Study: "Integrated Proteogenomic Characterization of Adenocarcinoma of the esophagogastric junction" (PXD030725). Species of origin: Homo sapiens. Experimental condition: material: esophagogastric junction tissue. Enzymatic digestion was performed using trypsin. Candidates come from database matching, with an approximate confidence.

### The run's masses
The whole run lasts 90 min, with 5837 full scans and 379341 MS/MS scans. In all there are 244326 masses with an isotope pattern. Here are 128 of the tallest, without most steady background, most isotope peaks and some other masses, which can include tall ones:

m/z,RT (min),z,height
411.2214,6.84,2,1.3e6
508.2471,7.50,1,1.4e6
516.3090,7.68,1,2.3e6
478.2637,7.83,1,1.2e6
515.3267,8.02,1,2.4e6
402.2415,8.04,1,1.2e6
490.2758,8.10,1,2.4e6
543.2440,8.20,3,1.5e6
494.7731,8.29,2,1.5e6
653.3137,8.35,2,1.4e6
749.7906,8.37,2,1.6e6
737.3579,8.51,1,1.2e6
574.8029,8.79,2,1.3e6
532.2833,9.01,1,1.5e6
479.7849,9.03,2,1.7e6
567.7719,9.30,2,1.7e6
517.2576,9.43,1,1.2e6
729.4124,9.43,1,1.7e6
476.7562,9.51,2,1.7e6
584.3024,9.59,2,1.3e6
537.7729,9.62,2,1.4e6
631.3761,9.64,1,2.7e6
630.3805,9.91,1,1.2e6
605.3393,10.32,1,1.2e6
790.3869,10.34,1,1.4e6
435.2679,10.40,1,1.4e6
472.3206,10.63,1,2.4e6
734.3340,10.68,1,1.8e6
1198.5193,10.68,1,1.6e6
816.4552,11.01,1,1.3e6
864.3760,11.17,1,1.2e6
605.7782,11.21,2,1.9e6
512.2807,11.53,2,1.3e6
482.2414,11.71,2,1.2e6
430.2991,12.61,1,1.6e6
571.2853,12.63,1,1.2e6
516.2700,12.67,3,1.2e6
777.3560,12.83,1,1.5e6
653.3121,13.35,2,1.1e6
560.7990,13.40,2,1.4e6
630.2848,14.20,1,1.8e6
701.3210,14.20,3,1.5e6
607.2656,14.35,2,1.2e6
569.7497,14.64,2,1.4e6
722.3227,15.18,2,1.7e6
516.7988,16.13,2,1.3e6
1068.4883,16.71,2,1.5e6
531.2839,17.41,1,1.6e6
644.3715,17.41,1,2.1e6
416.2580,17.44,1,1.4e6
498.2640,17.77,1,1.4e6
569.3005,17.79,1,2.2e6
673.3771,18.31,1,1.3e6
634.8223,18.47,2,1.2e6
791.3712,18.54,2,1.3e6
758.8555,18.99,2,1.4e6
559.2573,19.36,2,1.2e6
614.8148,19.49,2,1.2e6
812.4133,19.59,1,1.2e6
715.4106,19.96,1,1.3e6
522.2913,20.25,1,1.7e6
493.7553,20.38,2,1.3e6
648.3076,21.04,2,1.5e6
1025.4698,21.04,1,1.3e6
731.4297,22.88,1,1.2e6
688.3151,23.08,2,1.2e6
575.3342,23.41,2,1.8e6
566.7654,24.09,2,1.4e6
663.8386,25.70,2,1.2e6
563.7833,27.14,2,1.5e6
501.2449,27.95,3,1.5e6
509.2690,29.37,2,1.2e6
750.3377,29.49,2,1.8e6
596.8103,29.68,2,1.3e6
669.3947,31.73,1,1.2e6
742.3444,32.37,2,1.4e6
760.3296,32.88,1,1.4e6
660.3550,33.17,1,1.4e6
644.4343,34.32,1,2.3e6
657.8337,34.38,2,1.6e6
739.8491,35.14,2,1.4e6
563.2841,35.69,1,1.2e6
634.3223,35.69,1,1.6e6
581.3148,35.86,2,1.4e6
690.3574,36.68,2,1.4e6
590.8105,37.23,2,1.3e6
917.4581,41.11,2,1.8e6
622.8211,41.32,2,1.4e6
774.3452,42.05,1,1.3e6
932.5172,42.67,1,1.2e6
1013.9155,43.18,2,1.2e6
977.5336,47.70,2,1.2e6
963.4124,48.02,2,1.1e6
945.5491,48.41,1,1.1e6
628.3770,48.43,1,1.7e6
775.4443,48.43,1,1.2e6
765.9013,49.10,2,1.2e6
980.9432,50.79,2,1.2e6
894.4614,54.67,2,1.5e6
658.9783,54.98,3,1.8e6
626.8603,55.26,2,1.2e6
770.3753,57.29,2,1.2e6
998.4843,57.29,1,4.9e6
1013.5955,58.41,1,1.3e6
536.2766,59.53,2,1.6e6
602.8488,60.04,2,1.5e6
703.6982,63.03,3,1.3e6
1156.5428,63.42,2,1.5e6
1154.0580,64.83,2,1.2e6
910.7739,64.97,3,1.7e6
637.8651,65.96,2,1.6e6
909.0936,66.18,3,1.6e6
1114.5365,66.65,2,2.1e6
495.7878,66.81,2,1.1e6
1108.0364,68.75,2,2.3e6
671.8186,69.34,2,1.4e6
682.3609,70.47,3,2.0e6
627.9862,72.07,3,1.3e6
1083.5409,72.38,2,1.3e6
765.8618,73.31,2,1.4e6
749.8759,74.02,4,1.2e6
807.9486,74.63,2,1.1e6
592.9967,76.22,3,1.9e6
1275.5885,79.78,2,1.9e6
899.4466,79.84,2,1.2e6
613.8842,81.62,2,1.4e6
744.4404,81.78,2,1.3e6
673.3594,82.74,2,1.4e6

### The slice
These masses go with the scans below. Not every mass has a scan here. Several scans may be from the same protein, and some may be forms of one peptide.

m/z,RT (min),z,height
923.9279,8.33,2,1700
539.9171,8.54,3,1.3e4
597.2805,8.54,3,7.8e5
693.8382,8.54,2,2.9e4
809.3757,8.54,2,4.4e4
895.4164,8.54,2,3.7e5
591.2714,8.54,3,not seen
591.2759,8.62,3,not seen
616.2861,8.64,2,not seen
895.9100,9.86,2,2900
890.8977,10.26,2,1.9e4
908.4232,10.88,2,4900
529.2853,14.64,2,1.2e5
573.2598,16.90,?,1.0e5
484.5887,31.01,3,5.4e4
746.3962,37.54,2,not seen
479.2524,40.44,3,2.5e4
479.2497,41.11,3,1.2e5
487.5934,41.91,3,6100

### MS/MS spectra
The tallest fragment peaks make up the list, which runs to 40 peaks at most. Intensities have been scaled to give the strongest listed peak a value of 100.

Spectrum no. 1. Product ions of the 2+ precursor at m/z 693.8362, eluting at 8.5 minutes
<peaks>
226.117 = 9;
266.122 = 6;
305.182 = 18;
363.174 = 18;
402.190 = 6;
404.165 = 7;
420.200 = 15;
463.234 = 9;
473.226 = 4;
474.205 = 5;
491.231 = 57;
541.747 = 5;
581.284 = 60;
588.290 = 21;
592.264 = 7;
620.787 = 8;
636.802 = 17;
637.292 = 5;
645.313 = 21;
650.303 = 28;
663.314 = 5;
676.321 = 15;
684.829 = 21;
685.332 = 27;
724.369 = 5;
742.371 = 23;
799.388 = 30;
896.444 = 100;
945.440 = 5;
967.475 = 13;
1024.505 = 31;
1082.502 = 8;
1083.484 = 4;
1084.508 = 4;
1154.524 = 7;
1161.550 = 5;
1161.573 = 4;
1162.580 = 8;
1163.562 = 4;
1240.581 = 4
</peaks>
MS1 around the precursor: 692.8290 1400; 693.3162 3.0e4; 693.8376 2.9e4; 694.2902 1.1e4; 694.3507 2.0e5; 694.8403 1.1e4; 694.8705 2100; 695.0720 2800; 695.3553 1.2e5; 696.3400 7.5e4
Peak annotations:
mz,ion
305.182,y3 +ASK
1024.505,y12
1161.573,y13 +H
581.284,y13^2+
226.117,b2 +PQ
363.174,b3 +H
420.200,b4 +G
491.231,b5 +A
588.290,b6 +P
645.313,b7 +G
742.371,b8 +P
799.388,b9 +G
896.444,b10 +P
967.475,b11 +A
1082.502,b12 +D
541.747,b12^2+
1240.581,b14 +AS
620.787,b14^2+
724.369,y8-18
636.802,y14-17^2+
402.190,b4-18
473.226,b5-18
474.205,b5-17
684.829,precursor-18^2+
685.332,precursor-17^2+
Peptide call: PQHGAPGPGPADASK - confident, 99%

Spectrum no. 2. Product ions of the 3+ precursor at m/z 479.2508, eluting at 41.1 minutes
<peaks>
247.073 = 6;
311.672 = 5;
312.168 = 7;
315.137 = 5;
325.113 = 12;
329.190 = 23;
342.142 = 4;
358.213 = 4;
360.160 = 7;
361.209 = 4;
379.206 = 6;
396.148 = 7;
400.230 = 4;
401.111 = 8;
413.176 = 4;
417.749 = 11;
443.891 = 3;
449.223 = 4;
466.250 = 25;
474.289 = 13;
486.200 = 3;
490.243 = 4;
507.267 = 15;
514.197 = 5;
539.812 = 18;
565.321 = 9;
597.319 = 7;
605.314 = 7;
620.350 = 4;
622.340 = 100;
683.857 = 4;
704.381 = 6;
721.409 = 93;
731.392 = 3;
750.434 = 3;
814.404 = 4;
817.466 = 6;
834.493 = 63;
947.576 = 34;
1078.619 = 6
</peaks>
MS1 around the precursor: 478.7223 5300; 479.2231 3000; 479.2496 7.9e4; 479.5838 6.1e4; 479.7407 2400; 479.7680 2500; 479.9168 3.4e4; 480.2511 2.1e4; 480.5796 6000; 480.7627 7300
Peak annotations:
mz,ion
329.190,y3 +GPR
466.250,y4 +H
565.321,y5 +V
622.340,y6 +G
311.672,y6^2+
721.409,y7 +V
361.209,y7^2+
834.493,y8 +L
417.749,y8^2+
947.576,y9 +L
474.289,y9^2+
1078.619,y10 +M
539.812,y10^2+
597.319,y11^2+ +N(deam)
814.404,b8
312.168,y3-17
449.223,y4-17
605.314,y6-17
704.381,y7-17
817.466,y8-17
247.073,int N(deam)M
358.213,int MLL
360.160,int N(deam)ML
Peptide call: AGNN(deam)MLLVGVHGPR - probable, 85% / AGN(deam)NMLLVGVHGPR - unlikely, 10%
Same sequence; the site is what is uncertain.

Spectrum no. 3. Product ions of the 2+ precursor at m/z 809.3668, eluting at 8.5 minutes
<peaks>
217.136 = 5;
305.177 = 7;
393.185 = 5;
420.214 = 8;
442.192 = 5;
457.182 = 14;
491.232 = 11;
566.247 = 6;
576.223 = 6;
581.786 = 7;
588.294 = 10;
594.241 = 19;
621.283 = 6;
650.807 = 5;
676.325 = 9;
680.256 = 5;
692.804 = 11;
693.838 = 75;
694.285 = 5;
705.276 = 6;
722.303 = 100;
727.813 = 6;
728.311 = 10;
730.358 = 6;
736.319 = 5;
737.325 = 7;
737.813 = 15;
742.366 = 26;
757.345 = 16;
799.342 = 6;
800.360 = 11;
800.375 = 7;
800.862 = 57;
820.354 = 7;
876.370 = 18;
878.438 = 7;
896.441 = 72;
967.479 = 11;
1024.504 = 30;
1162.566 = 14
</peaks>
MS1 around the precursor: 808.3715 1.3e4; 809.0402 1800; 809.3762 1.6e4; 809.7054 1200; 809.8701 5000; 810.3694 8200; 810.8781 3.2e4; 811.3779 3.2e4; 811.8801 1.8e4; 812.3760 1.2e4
Relative to scan 1, the neutral mass is about 231.06 Da heavier. The two peak together, so the shorter may have broken off the longer in the ion source. Shared peaks include that scan's y3 and y12. Shifted by that mass, divided by the ion's charge: that scan's b2 to 457.182 (b4 here), b3 to 594.241 (b5 here), b5 to 722.303 (b7 here), b7 to 876.370 (b9 here), b14^2+ to 736.319 (b16^2+ here).
Peak annotations:
mz,ion
305.177,y3 +ASK
588.294,y6 +PAD
742.366,y8 +PG
896.441,y10 +PG
967.479,y11 +A
1024.504,y12 +G
693.838,y15^2+ +PQH
457.182,b4
594.241,b5 +H
722.303,b7 +GA
876.370,b9 +PG
692.804,b15^2+
736.319,b16^2+ +S
878.438,y10-18
576.223,b5-18
705.276,b7-17
727.813,b16-17^2+
566.247,a5
800.375,precursor-18^2+
800.862,precursor-17^2+
442.192,int PADAS
491.232,int PQHGA
728.311,b16-17^2+ 13C
Peptide call: C(cam)APQHGAPGPGPADASK - confident, 99%

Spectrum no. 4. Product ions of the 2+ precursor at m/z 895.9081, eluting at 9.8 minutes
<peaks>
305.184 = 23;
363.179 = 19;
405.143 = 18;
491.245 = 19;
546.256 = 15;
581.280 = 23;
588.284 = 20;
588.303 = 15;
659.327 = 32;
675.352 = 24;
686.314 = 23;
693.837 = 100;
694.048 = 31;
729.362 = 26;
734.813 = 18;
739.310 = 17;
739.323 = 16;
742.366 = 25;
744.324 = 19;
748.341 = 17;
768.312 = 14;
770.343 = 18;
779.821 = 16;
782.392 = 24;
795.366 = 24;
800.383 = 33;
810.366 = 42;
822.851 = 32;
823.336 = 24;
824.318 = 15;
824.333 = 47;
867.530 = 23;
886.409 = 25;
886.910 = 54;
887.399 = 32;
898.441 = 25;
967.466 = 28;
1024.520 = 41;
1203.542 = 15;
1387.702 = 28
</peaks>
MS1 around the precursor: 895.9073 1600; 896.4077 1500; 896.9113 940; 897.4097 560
Peak annotations: no assignments
Peptide call: not identified

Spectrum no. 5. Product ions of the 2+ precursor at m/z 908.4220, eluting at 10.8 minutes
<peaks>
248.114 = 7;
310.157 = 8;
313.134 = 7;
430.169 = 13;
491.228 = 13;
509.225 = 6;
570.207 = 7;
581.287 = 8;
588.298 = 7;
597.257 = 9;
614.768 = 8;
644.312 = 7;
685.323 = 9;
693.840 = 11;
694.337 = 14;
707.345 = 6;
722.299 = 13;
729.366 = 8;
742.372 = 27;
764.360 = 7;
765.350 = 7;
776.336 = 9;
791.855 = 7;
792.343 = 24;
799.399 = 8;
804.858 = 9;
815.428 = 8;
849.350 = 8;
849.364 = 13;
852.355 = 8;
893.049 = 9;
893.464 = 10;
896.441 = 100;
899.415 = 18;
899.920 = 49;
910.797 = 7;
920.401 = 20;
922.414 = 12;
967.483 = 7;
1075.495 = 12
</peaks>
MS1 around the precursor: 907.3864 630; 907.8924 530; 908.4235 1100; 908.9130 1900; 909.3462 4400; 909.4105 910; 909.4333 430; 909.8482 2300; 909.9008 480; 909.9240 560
Against scan 3, the neutral mass is about 198.11 Da heavier. The peaks in common include that scan's y6, y8, y10, y11 and y15^2+. Shifted by that mass, divided by the ion's charge: that scan's b5 to 792.343 (b7 here), b7 to 920.401 (b9 here), b15^2+ to 791.855 (b17^2+ here).
Peak annotations:
mz,ion
588.298,y6
742.372,y8 +PG
799.399,y9 +G
896.441,y10 +P
967.483,y11 +A
581.287,y13^2+ +HG
693.840,y15^2+ +PQ
729.366,y16^2+ +A
430.169,b4
792.343,b7 +PQH
849.364,b8 +G
920.401,b9 +A
509.225,b10^2+ +P
614.768,b13^2+ +GPG
791.855,b17^2+
685.323,y15-17^2+
899.415,precursor-18^2+
899.920,precursor-17^2+
694.337,y15^2+ 13C
Peptide call: (+26)-ATC(cam)APQHGAPGPGPADASK - probable, 85%

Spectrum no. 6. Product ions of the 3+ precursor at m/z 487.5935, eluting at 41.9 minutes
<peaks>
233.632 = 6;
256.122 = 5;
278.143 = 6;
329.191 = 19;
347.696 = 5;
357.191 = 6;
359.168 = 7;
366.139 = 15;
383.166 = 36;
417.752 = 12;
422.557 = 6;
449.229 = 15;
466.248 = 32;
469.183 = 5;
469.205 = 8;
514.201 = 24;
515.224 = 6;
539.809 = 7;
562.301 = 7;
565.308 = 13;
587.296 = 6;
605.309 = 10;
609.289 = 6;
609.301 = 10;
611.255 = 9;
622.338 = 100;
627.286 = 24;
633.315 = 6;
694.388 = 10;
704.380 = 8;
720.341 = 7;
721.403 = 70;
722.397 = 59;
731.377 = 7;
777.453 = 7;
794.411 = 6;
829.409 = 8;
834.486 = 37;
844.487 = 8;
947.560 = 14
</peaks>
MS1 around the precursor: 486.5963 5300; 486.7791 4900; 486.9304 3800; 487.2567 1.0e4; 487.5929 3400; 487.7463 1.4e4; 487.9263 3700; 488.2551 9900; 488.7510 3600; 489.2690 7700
Compared with scan 2, the neutral mass is about 25.03 Da heavier. Shared peaks include scan 2's y4, y5, y6, y7, y8, y8^2+, y9 and y10^2+.
Peak annotations:
mz,ion
329.191,y3 +GPR
466.248,y4 +H
565.308,y5 +V
622.338,y6 +G
721.403,y7 +V
834.486,y8 +L
417.752,y8^2+
947.560,y9 +L
539.809,y10^2+ +M
383.166,b4
514.201,b5 +M
627.286,b6 +L
449.229,y4-17
605.309,y6-17
704.380,y7-17
366.139,b4-17
Peptide call: (+26)-AGNNMLLVGVHGPR - likely, 80%

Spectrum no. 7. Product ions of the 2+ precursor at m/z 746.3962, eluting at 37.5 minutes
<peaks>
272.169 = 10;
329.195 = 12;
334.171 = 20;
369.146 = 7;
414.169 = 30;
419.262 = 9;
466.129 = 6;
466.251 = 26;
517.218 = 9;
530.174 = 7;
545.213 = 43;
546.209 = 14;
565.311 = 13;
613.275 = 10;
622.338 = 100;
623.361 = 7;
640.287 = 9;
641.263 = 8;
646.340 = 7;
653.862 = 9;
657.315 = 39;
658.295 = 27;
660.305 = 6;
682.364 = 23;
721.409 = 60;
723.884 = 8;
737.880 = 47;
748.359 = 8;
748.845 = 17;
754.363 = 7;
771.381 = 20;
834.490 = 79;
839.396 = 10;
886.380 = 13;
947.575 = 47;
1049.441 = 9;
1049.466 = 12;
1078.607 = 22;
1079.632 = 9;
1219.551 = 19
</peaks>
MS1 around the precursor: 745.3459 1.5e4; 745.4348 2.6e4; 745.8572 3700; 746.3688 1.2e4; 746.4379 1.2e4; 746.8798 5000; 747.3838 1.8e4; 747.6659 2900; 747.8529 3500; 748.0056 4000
Against scan 2, the neutral mass is about 56.05 Da heavier. The peaks in common include that scan's y3, y4, y5, y6, y7, y8, y9 and y10.
Peak annotations:
mz,ion
272.169,y2 +PR
329.195,y3 +G
466.251,y4 +H
565.311,y5 +V
622.338,y6 +G
721.409,y7 +V
834.490,y8 +L
947.575,y9 +L
1078.607,y10 +M
653.862,y12^2+ +NN
682.364,y13^2+ +G
414.169,b4
545.213,b5 +M
658.295,b6 +L
771.381,b7 +L
640.287,b6-18
641.263,b6-17
754.363,b7-17
517.218,a5
737.880,precursor-17^2+
Peptide call: (cam)-AGNNMLLVGVHGPR - likely, 75%

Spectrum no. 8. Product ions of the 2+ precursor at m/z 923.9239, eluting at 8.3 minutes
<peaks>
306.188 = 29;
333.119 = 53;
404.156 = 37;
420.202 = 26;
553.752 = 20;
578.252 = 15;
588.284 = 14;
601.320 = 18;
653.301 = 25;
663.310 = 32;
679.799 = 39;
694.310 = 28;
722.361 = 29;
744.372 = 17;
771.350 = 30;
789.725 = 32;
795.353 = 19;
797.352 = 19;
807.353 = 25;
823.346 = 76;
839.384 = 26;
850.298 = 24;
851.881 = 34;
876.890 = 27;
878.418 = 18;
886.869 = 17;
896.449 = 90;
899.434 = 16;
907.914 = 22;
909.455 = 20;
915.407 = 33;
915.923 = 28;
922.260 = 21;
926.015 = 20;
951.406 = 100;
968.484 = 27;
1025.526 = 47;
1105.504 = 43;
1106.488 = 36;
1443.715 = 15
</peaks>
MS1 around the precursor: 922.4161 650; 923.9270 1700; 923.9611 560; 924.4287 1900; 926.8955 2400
Peak annotations:
mz,ion
420.202,y4
588.284,y6 +PA
896.449,y10
1443.715,y15
722.361,y15^2+
333.119,b3 +ATC(cam)
404.156,b4 +A
823.346,b7 +PQH(cam)
951.406,b9 +GA
1105.504,b11 +PG
807.353,b17^2+
878.418,y10-18
795.353,a7
915.407,precursor-17^2+
Peptide call: ATC(cam)APQH(cam)GAPGPGPADASK - unlikely, 35%

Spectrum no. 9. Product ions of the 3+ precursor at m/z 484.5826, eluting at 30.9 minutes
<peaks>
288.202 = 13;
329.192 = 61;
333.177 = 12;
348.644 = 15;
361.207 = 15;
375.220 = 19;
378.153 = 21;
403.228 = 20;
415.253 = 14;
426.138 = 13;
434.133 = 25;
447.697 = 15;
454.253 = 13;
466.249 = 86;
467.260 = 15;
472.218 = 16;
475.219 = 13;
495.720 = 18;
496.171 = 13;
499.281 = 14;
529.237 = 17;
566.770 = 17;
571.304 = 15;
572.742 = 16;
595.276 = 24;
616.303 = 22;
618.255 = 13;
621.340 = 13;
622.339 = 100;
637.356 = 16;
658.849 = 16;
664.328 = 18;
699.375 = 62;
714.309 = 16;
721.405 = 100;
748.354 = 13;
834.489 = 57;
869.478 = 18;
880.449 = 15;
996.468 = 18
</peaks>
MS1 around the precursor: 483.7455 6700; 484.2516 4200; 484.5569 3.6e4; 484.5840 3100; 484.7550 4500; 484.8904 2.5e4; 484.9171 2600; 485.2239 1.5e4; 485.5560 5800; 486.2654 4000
Peak annotations:
mz,ion
329.192,y3 +GPR
466.249,y4 +H
622.339,y6 +GV
721.405,y7 +V
361.207,y7^2+
834.489,y8 +L
618.255,b6
714.309,b7-17
434.133,int GNN(deam)M(ox)
Peptide call: AGNN(deam)M(ox)LLVGVHGPR - possible, 45% / AGN(deam)NM(ox)LLVGVHGPR - possible, 40%
Same sequence; the site is what is uncertain.

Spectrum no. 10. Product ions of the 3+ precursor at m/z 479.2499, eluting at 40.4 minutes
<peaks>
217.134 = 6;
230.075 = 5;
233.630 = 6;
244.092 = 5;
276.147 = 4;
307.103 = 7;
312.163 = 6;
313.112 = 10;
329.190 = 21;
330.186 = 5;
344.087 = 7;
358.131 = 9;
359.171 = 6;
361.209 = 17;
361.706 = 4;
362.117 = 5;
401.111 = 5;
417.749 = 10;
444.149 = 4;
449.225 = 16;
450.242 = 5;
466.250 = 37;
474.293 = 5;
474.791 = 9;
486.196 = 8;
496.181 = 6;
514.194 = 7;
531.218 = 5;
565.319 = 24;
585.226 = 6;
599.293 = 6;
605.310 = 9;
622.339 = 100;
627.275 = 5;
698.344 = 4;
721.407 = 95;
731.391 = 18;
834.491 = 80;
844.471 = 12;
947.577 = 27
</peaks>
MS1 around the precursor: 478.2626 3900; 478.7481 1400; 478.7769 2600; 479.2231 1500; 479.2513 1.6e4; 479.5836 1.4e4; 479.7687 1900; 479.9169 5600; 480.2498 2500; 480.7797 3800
The same precursor as scan 2. A modification may sit on another residue here, which would move the fragments between the two sites. The peaks in common include that scan's y5, y6, y7, y7^2+, y8, y8^2+, y9 and y9^2+.
Peak annotations:
mz,ion
329.190,y3 +GPR
466.250,y4 +H
233.630,y4^2+
565.319,y5 +V
622.339,y6 +G
721.407,y7 +V
361.209,y7^2+
834.491,y8 +L
417.749,y8^2+
947.577,y9 +L
474.293,y9^2+
244.092,b3 +AGN(deam)
358.131,b4 +N
312.163,y3-17
449.225,y4-17
605.310,y6-17
585.226,b6-17
230.075,int N(deam)N
359.171,int NML
Peptide call: AGN(deam)NMLLVGVHGPR - likely, 75% / AGNN(deam)MLLVGVHGPR - unlikely, 20%
Same sequence; the site is what is uncertain.

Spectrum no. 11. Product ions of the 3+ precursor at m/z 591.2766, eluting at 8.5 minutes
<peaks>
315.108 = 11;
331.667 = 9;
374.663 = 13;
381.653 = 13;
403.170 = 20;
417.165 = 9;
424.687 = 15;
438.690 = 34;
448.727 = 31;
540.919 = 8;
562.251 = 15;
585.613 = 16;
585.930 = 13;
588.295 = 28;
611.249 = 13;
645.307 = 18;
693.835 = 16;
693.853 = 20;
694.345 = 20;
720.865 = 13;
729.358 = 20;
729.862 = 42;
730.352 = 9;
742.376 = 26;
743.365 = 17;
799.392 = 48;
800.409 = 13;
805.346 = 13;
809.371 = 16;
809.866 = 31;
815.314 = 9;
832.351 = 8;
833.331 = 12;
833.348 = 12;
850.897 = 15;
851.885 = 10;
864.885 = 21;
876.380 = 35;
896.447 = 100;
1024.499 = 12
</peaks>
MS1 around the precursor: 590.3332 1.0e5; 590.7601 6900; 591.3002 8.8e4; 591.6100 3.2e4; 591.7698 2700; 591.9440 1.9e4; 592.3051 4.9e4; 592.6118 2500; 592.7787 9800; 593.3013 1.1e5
Relative to scan 5, this peptide measures about 44.02 Da lighter. Shared peaks include scan 5's y6, y8, y9, y10, y15^2+ and y16^2+. Shifted by that mass: that scan's b8 to 805.346, b9 to 876.380.
Peak annotations:
mz,ion
588.295,y6
645.307,y7 +G
742.376,y8 +P
799.392,y9 +G
896.447,y10 +P
448.727,y10^2+
1024.499,y12 +GA
693.835,y15^2+ +PQH
729.358,y16^2+ +A
809.371,y17^2+ +C(cam)
850.897,y18^2+ +T(-h2o)
315.108,b3 +AT(-h2o)C(cam)
611.249,b6 +APQ
374.663,b7^2+ +H
805.346,b8 +G
403.170,b8^2+
876.380,b9 +A
438.690,b9^2+
585.613,precursor-17^3+
Peptide call: AT(-h2o)C(cam)APQHGAPGPGPADASK - probable, 90%

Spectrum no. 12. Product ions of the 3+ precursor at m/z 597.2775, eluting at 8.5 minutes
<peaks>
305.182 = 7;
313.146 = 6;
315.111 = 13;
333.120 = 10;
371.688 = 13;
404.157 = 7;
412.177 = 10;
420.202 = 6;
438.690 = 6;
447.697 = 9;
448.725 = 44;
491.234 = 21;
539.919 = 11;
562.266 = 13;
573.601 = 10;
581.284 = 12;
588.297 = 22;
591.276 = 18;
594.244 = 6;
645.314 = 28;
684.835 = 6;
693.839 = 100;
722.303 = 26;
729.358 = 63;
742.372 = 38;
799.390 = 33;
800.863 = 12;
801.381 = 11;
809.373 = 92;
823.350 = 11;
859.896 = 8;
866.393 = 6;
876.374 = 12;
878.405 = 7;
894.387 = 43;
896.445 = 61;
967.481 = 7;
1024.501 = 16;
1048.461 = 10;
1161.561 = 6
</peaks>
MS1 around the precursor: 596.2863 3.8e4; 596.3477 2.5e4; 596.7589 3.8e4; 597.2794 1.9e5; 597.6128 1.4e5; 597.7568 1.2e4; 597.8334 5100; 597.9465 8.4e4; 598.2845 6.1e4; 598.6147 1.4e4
Against scan 11, this peptide measures about 18.00 Da heavier. The peaks in common include that scan's y8, y9, y10, y10^2+, y12, y15^2+, y16^2+ and y17^2+. Moved by the same mass, divided by the ion's charge: that scan's b3 to 333.120, b8 to 823.350, b8^2+ to 412.177, b9 to 894.387, b9^2+ to 447.697.
Peak annotations:
mz,ion
305.182,y3 +ASK
588.297,y6 +PAD
645.314,y7 +G
742.372,y8 +P
371.688,y8^2+
799.390,y9 +G
896.445,y10 +P
448.725,y10^2+
967.481,y11 +A
1024.501,y12 +G
1161.561,y13 +H
581.284,y13^2+
693.839,y15^2+ +PQ
729.358,y16^2+ +A
809.373,y17^2+ +C(cam)
539.919,y17^3+
859.896,y18^2+ +T
573.601,y18^3+
333.120,b3 +ATC(cam)
404.157,b4 +A
823.350,b8
412.177,b8^2+
894.387,b9 +A
447.697,b9^2+
1048.461,b11 +PG
684.835,y15-18^2+
800.863,y17-17^2+
315.111,b3-18
876.374,b9-18
438.690,b9-18^2+
866.393,a9
591.276,precursor-18^3+
491.234,int PQHGA
Peptide call: ATC(cam)APQHGAPGPGPADASK - confident, 99%

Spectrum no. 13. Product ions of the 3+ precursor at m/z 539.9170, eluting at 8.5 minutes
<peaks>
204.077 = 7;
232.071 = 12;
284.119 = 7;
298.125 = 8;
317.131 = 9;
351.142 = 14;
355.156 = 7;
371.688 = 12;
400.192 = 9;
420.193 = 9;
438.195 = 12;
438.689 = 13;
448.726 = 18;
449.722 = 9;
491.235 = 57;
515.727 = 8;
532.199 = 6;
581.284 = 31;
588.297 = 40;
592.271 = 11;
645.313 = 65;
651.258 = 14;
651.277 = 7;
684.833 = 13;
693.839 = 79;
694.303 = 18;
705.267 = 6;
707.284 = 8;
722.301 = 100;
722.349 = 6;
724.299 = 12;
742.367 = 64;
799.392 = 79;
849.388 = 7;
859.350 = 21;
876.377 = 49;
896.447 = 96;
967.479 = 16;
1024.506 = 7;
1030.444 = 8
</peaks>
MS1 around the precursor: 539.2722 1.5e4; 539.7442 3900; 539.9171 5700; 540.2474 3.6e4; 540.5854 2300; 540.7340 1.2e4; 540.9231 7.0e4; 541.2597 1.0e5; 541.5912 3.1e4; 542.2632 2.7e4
The same neutral mass as scan 3, in a different charge state and at about the same time. The peaks in common include scan 3's b7, b9, y6, y8, y10, y11, y12 and y15^2+.
Peak annotations:
mz,ion
491.235,y5
588.297,y6 +P
645.313,y7 +G
742.367,y8 +P
371.688,y8^2+
799.392,y9 +G
400.192,y9^2+
896.447,y10 +P
448.726,y10^2+
967.479,y11 +A
1024.506,y12 +G
581.284,y13^2+ +H
693.839,y15^2+ +PQ
232.071,b2 +C(cam)A
651.258,b6
722.301,b7 +A
876.377,b9 +PG
438.689,b9^2+
1030.444,b11 +PG
515.727,b11^2+
684.833,y15-18^2+
317.131,b6-18^2+
705.267,b7-17
859.350,b9-17
204.077,a2
694.303,a7
438.195,int PGPAD
Peptide call: C(cam)APQHGAPGPGPADASK - confident, 99%

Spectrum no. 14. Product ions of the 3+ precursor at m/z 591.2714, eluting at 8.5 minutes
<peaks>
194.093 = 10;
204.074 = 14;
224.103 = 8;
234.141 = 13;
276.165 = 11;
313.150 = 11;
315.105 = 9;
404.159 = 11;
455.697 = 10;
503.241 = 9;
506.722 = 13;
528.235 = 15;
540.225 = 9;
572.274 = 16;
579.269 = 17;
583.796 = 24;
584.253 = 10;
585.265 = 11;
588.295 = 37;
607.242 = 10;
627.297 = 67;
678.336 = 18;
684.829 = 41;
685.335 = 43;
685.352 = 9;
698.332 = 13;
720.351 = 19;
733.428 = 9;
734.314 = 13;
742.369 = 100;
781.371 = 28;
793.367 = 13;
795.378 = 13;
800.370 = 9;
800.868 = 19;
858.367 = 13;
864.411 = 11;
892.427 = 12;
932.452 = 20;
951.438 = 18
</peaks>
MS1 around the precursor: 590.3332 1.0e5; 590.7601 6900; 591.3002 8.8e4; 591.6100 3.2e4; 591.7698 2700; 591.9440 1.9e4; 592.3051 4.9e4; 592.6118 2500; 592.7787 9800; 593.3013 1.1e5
Peak annotations: no assignments
Peptide call: no peptide assigned

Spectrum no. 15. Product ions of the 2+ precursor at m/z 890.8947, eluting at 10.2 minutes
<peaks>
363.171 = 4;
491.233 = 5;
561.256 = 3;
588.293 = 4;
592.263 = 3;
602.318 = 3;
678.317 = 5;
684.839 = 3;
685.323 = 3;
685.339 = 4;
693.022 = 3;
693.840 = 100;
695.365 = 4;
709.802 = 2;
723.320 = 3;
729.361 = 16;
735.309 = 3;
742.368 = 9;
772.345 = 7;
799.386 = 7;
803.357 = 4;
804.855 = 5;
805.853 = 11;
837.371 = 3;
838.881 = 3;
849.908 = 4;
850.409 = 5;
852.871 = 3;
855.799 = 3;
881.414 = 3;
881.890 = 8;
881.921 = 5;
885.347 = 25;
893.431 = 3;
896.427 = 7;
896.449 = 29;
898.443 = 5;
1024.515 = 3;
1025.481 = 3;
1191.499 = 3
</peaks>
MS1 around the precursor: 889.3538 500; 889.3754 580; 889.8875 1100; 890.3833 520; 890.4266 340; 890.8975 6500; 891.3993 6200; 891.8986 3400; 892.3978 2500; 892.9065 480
Peak annotations:
mz,ion
588.293,y6
742.368,y8 +PG
799.386,y9 +G
896.449,y10 +P
1024.515,y12 +GA
693.840,y15^2+ +PQH
729.361,y16^2+ +A
804.855,y17^2+ +C(triox)
885.347,b9
684.839,y15-18^2+
685.323,y15-17^2+
881.890,precursor-18^2+
491.233,int PQHGA
685.339,y15-18^2+ 13C
Peptide call: ATC(triox)APQHGAPGPGPADASK - possible, 40%

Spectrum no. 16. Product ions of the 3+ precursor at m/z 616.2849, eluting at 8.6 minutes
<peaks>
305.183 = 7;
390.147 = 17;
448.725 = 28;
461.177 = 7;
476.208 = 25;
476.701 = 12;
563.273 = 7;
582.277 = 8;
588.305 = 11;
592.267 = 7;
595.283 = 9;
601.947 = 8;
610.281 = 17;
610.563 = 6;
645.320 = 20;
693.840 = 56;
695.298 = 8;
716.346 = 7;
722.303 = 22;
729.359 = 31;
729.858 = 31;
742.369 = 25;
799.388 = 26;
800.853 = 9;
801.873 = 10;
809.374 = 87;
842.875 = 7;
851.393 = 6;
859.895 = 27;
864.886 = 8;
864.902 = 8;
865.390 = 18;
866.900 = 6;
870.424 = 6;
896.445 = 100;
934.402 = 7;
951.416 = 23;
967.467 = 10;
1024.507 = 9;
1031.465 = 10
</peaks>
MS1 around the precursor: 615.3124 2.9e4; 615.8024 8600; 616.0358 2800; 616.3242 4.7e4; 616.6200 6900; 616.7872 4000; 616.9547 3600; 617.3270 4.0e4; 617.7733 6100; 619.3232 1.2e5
Compared with scan 12, the neutral mass is about 57.02 Da heavier. Shared peaks include that scan's y10, y10^2+, y11, y12, y15^2+, y16^2+, y17^2+ and y18^2+. Moved by the same mass, divided by the ion's charge: scan 12's b3 to 390.147, b4 to 461.177, b9 to 951.416, b9^2+ to 476.208.
Peak annotations:
mz,ion
305.183,y3 +ASK
588.305,y6 +PAD
645.320,y7 +G
742.369,y8 +P
799.388,y9 +G
896.445,y10 +P
448.725,y10^2+
967.467,y11 +A
1024.507,y12 +G
693.840,y15^2+ +PQH
729.359,y16^2+ +A
809.374,y17^2+ +C(cam)
859.895,y18^2+ +T
390.147,b3 +(cam)-ATC(cam)
461.177,b4 +A
951.416,b9
476.208,b9^2+
800.853,y17-17^2+
851.393,y18-17^2+
934.402,b9-17
610.281,precursor-18^3+
729.858,y16^2+ 13C
Peptide call: (cam)-ATC(cam)APQHGAPGPGPADASK - probable, 85%

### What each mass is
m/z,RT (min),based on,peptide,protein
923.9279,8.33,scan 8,ATC(cam)APQH(cam)GAPGPGPADASK (only a guess),"FLNA, if the peptide is right"
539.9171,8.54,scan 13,C(cam)APQHGAPGPGPADASK,FLNA
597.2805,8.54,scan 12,ATC(cam)APQHGAPGPGPADASK,FLNA
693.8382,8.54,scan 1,PQHGAPGPGPADASK,FLNA
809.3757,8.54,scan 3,C(cam)APQHGAPGPGPADASK,FLNA
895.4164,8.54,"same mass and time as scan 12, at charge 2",ATC(cam)APQHGAPGPGPADASK,FLNA
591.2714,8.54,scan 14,unknown,-
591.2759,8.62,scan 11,AT(-h2o)C(cam)APQHGAPGPGPADASK,FLNA
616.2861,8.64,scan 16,(cam)-ATC(cam)APQHGAPGPGPADASK,FLNA
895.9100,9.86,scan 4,unknown,-
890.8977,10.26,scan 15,ATC(triox)APQHGAPGPGPADASK (only a guess),"FLNA, if the peptide is right"
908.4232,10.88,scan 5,(+26)-ATC(cam)APQHGAPGPGPADASK,FLNA
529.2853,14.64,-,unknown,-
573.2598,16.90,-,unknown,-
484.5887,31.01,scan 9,AGNN(deam)M(ox)LLVGVHGPR (site uncertain),FLNA
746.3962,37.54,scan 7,(cam)-AGNNMLLVGVHGPR (uncertain),"FLNA, if the peptide is right"
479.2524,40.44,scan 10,AGN(deam)NMLLVGVHGPR (site uncertain),FLNA
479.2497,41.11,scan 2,AGNN(deam)MLLVGVHGPR (site uncertain),FLNA
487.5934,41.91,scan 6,(+26)-AGNNMLLVGVHGPR (uncertain),"FLNA, if the peptide is right"

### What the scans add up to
- Scans 1, 2, 3, 5, 9, 10, 11, 12, 13 and 16: 4 peptides of Filamin-A (FLNA, P21333). These scans cover residues 2541-2559 and 2585-2598 of its 2647 residues. Scans 6, 7, 8 and 15 may belong here too.